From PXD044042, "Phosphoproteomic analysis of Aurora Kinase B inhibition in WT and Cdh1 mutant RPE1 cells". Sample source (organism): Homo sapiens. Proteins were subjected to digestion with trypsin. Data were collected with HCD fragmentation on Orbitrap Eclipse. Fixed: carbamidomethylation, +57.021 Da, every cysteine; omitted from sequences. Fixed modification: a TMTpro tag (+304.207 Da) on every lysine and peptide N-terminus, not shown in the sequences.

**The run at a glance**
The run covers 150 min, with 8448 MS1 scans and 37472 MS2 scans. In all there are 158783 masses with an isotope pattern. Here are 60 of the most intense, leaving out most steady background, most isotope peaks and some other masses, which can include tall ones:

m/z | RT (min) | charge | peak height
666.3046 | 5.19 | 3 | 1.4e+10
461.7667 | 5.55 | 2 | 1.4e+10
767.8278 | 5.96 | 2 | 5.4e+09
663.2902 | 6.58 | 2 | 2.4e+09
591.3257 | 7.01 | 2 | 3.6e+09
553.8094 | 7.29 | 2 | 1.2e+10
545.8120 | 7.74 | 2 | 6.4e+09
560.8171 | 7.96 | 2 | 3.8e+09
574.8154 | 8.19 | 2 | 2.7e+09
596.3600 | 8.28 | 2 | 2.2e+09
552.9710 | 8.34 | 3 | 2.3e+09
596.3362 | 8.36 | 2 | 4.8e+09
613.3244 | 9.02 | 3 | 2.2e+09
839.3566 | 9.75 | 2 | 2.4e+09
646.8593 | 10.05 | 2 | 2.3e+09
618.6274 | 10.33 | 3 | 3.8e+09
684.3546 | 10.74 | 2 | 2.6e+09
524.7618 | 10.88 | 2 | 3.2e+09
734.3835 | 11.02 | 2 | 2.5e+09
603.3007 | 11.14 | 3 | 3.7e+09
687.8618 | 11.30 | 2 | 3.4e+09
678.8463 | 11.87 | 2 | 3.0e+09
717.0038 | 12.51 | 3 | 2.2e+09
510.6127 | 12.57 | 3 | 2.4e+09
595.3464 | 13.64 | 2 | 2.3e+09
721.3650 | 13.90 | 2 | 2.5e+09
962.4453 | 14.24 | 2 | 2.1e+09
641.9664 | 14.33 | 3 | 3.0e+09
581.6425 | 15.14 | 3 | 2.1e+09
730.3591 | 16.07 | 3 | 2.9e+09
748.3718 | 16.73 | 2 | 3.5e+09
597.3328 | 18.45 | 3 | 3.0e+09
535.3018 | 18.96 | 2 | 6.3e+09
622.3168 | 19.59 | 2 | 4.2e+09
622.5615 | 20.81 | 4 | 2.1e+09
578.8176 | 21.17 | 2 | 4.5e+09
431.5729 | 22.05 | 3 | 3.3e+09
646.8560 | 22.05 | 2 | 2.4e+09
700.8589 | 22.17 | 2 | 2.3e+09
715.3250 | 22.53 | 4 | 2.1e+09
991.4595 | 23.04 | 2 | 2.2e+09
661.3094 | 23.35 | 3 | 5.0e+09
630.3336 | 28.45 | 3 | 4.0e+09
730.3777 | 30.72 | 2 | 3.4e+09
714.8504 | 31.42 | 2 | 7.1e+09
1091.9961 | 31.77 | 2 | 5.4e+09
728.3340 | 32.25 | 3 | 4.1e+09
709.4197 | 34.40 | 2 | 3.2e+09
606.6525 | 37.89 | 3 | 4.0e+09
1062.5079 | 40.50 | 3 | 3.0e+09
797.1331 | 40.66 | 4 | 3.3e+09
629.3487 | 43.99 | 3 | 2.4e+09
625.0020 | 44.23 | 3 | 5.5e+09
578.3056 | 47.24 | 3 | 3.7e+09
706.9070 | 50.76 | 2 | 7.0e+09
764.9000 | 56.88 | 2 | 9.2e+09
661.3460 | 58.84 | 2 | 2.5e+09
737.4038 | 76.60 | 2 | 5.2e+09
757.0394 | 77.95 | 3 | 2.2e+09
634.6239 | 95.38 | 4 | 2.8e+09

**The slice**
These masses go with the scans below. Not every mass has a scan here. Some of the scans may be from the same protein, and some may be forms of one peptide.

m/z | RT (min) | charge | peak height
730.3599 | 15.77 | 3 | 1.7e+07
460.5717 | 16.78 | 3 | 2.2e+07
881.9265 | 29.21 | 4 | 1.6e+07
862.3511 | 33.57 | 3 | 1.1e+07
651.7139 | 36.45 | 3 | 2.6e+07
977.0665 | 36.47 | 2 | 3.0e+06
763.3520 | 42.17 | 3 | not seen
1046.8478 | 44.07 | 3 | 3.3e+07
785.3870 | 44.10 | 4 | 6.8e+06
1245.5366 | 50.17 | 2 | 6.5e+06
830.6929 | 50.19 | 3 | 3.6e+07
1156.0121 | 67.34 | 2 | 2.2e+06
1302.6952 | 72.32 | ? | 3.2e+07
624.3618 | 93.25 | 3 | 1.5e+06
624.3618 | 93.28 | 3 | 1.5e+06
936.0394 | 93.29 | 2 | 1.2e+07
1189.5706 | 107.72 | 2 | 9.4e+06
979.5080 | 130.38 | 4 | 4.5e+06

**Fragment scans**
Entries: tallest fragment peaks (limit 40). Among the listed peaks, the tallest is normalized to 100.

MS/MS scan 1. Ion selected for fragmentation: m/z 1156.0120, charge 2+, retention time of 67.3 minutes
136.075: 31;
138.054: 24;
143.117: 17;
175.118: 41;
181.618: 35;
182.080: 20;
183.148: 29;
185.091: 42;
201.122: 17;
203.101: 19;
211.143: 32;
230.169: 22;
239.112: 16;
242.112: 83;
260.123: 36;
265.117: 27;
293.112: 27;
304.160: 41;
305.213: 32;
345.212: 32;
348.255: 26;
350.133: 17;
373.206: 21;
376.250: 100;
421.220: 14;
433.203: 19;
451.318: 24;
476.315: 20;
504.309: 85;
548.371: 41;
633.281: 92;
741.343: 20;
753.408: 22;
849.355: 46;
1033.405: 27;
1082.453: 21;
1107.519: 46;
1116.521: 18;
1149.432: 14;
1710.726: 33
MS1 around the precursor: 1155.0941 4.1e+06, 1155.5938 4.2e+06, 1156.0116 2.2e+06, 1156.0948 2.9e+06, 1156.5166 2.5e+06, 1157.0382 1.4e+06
Annotated peaks: 376.250 is b1; 633.281 is y5; 504.309 is b2; 849.355 is y7; 304.160 is y2; 175.118 is y1; 305.213 is intact tag; 1033.405 is y9-H3PO4; 348.255 is a1; 476.315 is a2; 433.203 is y3
Possible peptides:
1. AQPFGFIDS[Phospho]DTDAEEER, probability 99%

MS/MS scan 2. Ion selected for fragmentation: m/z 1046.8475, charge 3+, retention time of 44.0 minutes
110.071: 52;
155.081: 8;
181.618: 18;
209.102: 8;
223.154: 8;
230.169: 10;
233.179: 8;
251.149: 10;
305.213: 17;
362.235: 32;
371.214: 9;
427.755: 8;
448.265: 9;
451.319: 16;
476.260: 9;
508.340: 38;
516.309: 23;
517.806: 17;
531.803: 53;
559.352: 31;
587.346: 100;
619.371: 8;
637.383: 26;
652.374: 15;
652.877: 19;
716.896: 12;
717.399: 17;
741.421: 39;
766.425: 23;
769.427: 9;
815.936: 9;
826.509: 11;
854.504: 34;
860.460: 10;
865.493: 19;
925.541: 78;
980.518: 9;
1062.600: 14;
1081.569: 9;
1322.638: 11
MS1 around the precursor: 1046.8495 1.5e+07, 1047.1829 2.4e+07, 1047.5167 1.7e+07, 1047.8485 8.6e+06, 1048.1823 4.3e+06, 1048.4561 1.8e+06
Annotated peaks: 587.346 is b4; 925.541 is b8; 531.803 is b9 2+; 110.071 is imm(H); 741.421 is b6; 508.340 is y2; 854.504 is b7; 362.235 is b1; 559.352 is a4; 637.383 is y3; 766.425 is y4; 516.309 is b3; 652.877 is b11 2+ isotope; 865.493 is y5; 305.213 is intact tag; 717.399 is b12 2+ isotope; 451.319 is y1; 652.374 is b11 2+; 1062.600 is b9; 716.896 is b12 2+; 826.509 is a7; 1322.638 is y10-H3PO4; 251.149 is internal HL; 476.260 is internal PGLAH; 1081.569 is y7; 980.518 is y6; 223.154 is internal HL-CO; 619.371 is y3-H2O; 155.081 is internal PG; 209.102 is internal AH
Possible peptides:
1. GPGAPGLAHLQESQAGS[Phospho]DTDVEEGK, probability 80%
2. GPGAPGLAHLQES[Phospho]QAGSDTDVEEGK, probability 15%
Too few site-determining ions to place the modification firmly.

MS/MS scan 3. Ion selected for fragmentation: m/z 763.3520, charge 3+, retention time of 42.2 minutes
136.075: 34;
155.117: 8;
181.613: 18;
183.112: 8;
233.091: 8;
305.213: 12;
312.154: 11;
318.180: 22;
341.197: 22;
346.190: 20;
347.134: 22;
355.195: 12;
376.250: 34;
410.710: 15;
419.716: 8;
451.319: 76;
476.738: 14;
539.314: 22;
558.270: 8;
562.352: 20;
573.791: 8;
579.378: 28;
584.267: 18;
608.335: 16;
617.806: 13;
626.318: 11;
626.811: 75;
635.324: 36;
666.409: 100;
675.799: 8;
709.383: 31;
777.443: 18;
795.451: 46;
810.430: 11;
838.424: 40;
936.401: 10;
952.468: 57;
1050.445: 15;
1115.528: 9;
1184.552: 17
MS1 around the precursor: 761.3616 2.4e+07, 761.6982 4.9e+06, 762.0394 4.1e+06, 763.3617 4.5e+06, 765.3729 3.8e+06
Annotated peaks: 666.409 is y3; 451.319 is y1; 952.468 is b6-H3PO4; 795.451 is y4; 838.424 is b5-H3PO4; 136.075 is imm(Y); 376.250 is b1; 709.383 is b4-H3PO4; 579.378 is y2; 539.314 is b2; 562.352 is y2-NH3; 777.443 is y4-H2O; 608.335 is b3-H3PO4; 1050.445 is b6; 305.213 is intact tag; 936.401 is b5; 1115.528 is b7-H3PO4
Possible peptides:
1. AYS[Phospho]TENYS[Phospho]LESQK, probability 85%
2. AYST[Phospho]ENYS[Phospho]LESQK, probability 15%
Too few site-determining ions to place the modification firmly.

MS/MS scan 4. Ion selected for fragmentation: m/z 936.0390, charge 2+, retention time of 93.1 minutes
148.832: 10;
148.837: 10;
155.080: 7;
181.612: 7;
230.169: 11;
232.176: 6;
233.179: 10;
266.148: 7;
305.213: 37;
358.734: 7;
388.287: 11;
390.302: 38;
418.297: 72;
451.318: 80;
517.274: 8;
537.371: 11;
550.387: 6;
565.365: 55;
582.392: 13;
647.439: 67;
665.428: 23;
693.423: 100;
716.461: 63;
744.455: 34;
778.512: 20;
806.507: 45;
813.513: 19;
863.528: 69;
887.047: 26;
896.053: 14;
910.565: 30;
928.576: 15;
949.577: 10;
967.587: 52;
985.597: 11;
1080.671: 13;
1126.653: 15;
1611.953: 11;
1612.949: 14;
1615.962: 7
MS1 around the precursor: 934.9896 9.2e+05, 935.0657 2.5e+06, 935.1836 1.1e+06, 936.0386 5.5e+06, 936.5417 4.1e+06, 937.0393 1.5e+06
Annotated peaks: 693.423 is b3; 451.318 is y1; 418.297 is b1; 863.528 is b5; 647.439 is y3; 716.461 is y4-H3PO4; 565.365 is b2; 967.587 is y7-H3PO4; 806.507 is b4; 390.302 is a1; 305.213 is intact tag; 910.565 is y6-H3PO4; 887.047 is parent-H3PO4 2+; 665.428 is a3; 778.512 is a4; 813.513 is y5-H3PO4; 1126.653 is b8-H3PO4; 1080.671 is y8-H3PO4; 537.371 is a2; 155.080 is internal GP; 550.387 is y2
Possible peptides:
1. LFQLGPPS[Phospho]PVK, probability 99%

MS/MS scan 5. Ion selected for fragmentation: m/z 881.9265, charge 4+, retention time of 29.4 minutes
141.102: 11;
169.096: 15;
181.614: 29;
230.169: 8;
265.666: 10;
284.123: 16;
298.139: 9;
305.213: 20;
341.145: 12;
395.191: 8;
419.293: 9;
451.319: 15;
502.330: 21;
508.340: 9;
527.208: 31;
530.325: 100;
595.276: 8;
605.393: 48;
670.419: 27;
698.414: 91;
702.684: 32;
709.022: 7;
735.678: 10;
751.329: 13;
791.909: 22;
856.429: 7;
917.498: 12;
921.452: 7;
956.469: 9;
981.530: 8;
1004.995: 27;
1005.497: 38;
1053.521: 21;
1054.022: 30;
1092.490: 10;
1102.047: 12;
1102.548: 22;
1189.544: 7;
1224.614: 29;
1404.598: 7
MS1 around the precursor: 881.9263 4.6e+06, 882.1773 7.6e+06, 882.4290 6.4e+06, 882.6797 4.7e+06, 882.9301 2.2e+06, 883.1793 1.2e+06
Annotated peaks: 530.325 is b2; 698.414 is b4; 605.393 is y3; 1005.497 is y17-H3PO4 2+ isotope; 527.208 is internal PADGAD; 1054.022 is y18-H3PO4 2+ isotope; 1224.614 is b10; 670.419 is a4; 1004.995 is y17-H3PO4 2+; 791.909 is y13-H3PO4 2+; 1102.548 is y19-H3PO4 2+ isotope; 502.330 is a2; 1053.521 is y18-H3PO4 2+; 305.213 is intact tag; 284.123 is internal PAD; 451.319 is y1; 169.096 is internal PA; 341.145 is internal PADG; 917.498 is y7-H3PO4; 1102.047 is y19-H3PO4 2+; 141.102 is internal PA-CO; 508.340 is y2; 956.469 is y16-H3PO4 2+; 298.139 is internal PAE; 981.530 is b7; 395.191 is internal PPAE; 856.429 is y14-H3PO4 2+
Possible peptides:
1. PQPAPADGADPPPAEEPEARPDGEGS[Phospho]PGK, probability 90%

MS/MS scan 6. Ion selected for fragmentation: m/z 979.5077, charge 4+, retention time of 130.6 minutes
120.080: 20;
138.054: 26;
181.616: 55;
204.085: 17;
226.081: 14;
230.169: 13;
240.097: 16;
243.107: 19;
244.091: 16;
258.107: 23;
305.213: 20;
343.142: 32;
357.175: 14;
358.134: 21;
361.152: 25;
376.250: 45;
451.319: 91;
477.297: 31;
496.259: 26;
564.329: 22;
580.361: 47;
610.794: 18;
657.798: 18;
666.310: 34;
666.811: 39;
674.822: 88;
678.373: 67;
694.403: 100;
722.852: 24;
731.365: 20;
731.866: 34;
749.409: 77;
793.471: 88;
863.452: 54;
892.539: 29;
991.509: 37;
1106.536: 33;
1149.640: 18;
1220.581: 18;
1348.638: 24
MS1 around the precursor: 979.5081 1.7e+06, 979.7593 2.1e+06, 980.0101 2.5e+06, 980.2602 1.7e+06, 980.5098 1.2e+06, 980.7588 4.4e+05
Annotated peaks: 694.403 is y3; 451.319 is y1; 793.471 is y4; 749.409 is b5; 678.373 is b4; 863.452 is b6; 580.361 is y2; 376.250 is b1; 991.509 is b7; 1106.536 is b8; 343.142 is internal ICS-H2O; 477.297 is b2; 892.539 is y5; 361.152 is internal ICS; 1348.638 is b10; 258.107 is internal QE; 564.329 is b3; 358.134 is internal NQD; 120.080 is imm(F); 305.213 is intact tag; 243.107 is internal NQ; 1149.640 is y7; 1220.581 is b9; 244.091 is internal QD; 240.097 is internal QE-H2O; 357.175 is internal VEQ
Possible peptides:
1. ATSNANQDNQICSILLQENTFVEQVVNEK, probability 99%

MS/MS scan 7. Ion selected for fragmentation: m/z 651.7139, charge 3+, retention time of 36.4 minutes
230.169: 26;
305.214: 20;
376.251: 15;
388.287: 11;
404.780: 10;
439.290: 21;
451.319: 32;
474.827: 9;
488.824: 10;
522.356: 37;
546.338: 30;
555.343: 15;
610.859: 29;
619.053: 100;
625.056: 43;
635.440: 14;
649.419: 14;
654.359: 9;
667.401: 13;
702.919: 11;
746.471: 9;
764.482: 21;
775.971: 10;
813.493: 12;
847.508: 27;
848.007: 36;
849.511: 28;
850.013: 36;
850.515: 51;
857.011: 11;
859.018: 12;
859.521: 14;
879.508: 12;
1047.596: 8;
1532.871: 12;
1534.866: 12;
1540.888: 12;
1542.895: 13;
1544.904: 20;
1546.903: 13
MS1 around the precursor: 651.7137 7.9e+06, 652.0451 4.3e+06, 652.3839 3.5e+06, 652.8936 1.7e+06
Annotated peaks: 619.053 is parent-H3PO4 3+; 522.356 is y2; 451.319 is y1; 546.338 is b5-H3PO4 2+; 610.859 is b6-H3PO4 2+; 764.482 is y4; 439.290 is b3-H3PO4 2+; 305.214 is intact tag; 376.251 is b1; 635.440 is y3; 667.401 is b7-H3PO4 2+; 879.508 is y5; 702.919 is b8-H3PO4 2+; 404.780 is b2 2+; 488.824 is b4-H3PO4 2+; 746.471 is y4-H2O; 1047.596 is y7-H3PO4
Possible peptides:
1. AKS[Phospho]VDEIAK, probability 99%

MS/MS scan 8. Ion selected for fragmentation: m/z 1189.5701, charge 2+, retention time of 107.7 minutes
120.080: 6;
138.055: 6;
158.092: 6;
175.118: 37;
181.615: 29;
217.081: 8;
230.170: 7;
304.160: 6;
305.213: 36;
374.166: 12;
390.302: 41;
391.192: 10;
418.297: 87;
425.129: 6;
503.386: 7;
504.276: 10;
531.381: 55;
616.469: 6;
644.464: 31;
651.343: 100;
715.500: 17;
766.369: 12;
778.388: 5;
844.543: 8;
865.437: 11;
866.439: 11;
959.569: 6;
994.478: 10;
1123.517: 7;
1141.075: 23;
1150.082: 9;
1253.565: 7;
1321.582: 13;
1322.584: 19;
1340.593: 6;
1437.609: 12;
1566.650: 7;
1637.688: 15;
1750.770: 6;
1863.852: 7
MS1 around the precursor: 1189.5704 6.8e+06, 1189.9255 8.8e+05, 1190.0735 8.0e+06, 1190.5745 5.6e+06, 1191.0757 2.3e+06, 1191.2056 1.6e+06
Annotated peaks: 651.343 is y5; 418.297 is b1; 531.381 is b2; 390.302 is a1; 175.118 is y1; 305.213 is intact tag; 644.464 is b3; 1322.584 is y11-H3PO4 isotope; 715.500 is b4; 1321.582 is y11-H3PO4; 766.369 is y6; 374.166 is y3-NH3; 866.439 is y7 isotope; 865.437 is y7; 994.478 is y8; 504.276 is y4; 391.192 is y3; 217.081 is internal SE; 844.543 is b5; 1123.517 is y9; 503.386 is a2; 304.160 is y2; 158.092 is y1-NH3; 120.080 is imm(F); 959.569 is b6; 616.469 is a3
Possible peptides:
1. LLLAEDS[Phospho]EEEVDFLSER, probability 99%

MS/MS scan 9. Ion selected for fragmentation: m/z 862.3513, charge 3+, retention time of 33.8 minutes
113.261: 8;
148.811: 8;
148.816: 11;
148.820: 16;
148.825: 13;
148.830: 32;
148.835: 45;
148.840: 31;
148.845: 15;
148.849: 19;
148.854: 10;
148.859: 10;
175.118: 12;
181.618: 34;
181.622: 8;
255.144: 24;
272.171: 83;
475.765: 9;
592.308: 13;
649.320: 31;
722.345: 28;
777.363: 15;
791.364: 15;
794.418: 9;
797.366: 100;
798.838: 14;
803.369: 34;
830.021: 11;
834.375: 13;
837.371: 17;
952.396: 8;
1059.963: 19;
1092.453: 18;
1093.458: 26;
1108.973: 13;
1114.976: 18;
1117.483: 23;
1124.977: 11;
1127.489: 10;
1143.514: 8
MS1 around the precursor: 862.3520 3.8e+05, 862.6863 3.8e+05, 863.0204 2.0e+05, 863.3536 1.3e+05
Annotated peaks: 272.171 is y2; 649.320 is b9-H3PO4 2+; 722.345 is y6; 255.144 is y2-NH3; 1092.453 is y10-H3PO4; 837.371 is y7; 175.118 is y1; 475.765 is b6 2+; 794.418 is b5; 952.396 is y8
Possible peptides:
1. LSSSDRYS[Phospho]DAS[Phospho]DDSFSEPR, probability 85%

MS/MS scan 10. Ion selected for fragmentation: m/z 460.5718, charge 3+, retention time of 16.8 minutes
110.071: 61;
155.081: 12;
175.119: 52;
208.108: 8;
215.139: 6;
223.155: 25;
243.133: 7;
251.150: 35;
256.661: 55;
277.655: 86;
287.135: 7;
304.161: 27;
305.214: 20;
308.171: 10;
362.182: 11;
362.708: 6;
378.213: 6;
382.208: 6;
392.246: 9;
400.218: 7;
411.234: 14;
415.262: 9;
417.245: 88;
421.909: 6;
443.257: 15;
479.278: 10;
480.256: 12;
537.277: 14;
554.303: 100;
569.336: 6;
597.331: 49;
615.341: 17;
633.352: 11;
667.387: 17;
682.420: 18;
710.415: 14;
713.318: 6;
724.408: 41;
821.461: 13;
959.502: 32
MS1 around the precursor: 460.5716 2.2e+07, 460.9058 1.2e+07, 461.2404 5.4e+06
Annotated peaks: 554.303 is y4; 417.245 is y3; 277.655 is y4 2+; 110.071 is imm(H); 175.119 is y1; 724.408 is y6; 251.150 is internal IH; 304.161 is y2; 223.155 is internal IH-CO; 305.214 is intact tag; 615.341 is b4-H3PO4; 667.387 is y5; 411.234 is y7 2+; 537.277 is y4-NH3; 821.461 is y7; 155.081 is internal PG; 308.171 is internal GIH; 392.246 is b1; 287.135 is y2-NH3; 400.218 is y3-NH3; 243.133 is internal LE; 713.318 is b4; 215.139 is internal LE-CO; 362.708 is y6 2+
Possible peptides:
1. SS[Phospho]PGIHLER, probability 98%

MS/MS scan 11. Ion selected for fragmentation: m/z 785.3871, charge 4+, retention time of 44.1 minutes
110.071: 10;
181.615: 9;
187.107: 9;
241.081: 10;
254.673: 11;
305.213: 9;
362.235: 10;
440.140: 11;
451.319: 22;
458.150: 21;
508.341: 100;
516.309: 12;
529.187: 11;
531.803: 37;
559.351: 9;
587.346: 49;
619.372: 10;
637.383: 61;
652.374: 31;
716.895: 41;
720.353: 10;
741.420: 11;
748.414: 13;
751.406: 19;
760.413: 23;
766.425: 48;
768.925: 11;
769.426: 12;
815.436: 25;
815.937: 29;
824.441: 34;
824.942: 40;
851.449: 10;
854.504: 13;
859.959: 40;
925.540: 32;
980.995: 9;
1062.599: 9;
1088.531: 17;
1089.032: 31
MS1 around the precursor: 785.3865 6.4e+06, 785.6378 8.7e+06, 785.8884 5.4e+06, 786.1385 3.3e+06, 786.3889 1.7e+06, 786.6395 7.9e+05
Annotated peaks: 508.341 is y2; 637.383 is y3; 587.346 is b4; 766.425 is y4; 716.895 is b12 2+; 824.942 is b14 2+ isotope; 859.959 is b15 2+; 531.803 is b9 2+; 824.441 is b14 2+; 925.540 is b8; 1089.032 is b20-H3PO4 2+ isotope; 652.374 is b11 2+; 815.937 is b14-H2O 2+ isotope; 815.436 is b14-H2O 2+; 760.413 is b13 2+; 451.319 is y1; 751.406 is b13-H2O 2+; 1088.531 is b20-H3PO4 2+; 854.504 is b7; 748.414 is y4-H2O; 516.309 is b3; 741.420 is b6; 254.673 is y2 2+; 619.372 is y3-H2O; 110.071 is imm(H); 851.449 is b15-NH3 2+; 362.235 is b1; 305.213 is intact tag; 559.351 is a4; 1062.599 is b9
Possible peptides:
1. GPGAPGLAHLQESQAGS[Phospho]DTDVEEGK, probability 55%
2. GPGAPGLAHLQESQAGSDT[Phospho]DVEEGK, probability 40%
Too few site-determining ions to place the modification firmly.

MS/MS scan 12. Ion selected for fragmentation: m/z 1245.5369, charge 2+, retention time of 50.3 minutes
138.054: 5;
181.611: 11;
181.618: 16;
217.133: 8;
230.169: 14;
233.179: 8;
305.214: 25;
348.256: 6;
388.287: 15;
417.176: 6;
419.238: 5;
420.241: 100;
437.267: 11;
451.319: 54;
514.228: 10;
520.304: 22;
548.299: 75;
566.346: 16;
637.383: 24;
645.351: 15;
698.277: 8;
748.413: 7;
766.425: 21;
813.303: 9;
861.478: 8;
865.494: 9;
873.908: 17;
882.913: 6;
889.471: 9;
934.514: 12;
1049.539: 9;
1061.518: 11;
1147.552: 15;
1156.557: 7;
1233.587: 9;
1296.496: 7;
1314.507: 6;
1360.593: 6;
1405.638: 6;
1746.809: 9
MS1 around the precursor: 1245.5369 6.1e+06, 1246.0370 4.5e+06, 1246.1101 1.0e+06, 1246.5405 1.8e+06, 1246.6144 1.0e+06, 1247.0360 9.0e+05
Annotated peaks: 420.241 is b1; 548.299 is b2; 451.319 is y1; 305.214 is intact tag; 637.383 is y3; 520.304 is a2; 766.425 is y4; 566.346 is y2; 645.351 is b3; 934.514 is y6-H3PO4; 1061.518 is b7; 514.228 is internal PPFGD; 1049.539 is y7-H3PO4; 865.494 is y5; 889.471 is b5; 861.478 is a5; 748.413 is y4-H2O; 417.176 is internal PFGD; 1360.593 is b10-H3PO4
Possible peptides:
1. DQPPFGDS[Phospho]DDS[Phospho]VEADK, probability 99%

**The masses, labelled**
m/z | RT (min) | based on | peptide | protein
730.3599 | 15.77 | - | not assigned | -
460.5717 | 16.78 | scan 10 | SS[Phospho]PGIHLER | MDC1
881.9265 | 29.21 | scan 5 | PQPAPADGADPPPAEEPEARPDGEGS[Phospho]PGK | BCR
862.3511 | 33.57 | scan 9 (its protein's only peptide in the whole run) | LSSSDRYS[Phospho]DAS[Phospho]DDSFSEPR | CTPS2 (rests on one peptide)
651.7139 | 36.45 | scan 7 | AKS[Phospho]VDEIAK | FAM83G
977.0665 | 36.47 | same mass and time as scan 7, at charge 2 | AKS[Phospho]VDEIAK | FAM83G
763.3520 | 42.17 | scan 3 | AYS[Phospho]TENYS[Phospho]LESQK (site uncertain) | FGD6
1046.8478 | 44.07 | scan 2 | GPGAPGLAHLQESQAGS[Phospho]DTDVEEGK (site uncertain) | MDC1
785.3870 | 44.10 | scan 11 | GPGAPGLAHLQESQAGS[Phospho]DTDVEEGK (site uncertain) | MDC1
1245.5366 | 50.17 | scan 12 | DQPPFGDS[Phospho]DDS[Phospho]VEADK | MDC1
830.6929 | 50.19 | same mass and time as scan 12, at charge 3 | DQPPFGDS[Phospho]DDS[Phospho]VEADK | MDC1
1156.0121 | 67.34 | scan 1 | AQPFGFIDS[Phospho]DTDAEEER | MDC1
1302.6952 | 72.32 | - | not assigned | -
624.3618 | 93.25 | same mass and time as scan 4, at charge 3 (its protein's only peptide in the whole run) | LFQLGPPS[Phospho]PVK | PTTG1 (or a close relative) (rests on one peptide)
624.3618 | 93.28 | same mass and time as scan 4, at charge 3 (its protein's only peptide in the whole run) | LFQLGPPS[Phospho]PVK | PTTG1 (or a close relative) (rests on one peptide)
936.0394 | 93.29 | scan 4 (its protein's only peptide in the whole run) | LFQLGPPS[Phospho]PVK | PTTG1 (or a close relative) (rests on one peptide)
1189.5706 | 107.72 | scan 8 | LLLAEDS[Phospho]EEEVDFLSER | MDC1
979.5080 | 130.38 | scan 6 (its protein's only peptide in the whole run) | ATSNANQDNQICSILLQENTFVEQVVNEK | GCC2 (rests on one peptide)

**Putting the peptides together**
- Scans 1, 2, 8, 10, 11 and 12: 5 peptides of Mediator of DNA damage checkpoint protein 1 (MDC1, Q14676). These scans cover residues 162-178, 321-337, 360-384 and 488-512 of its 2089 residues.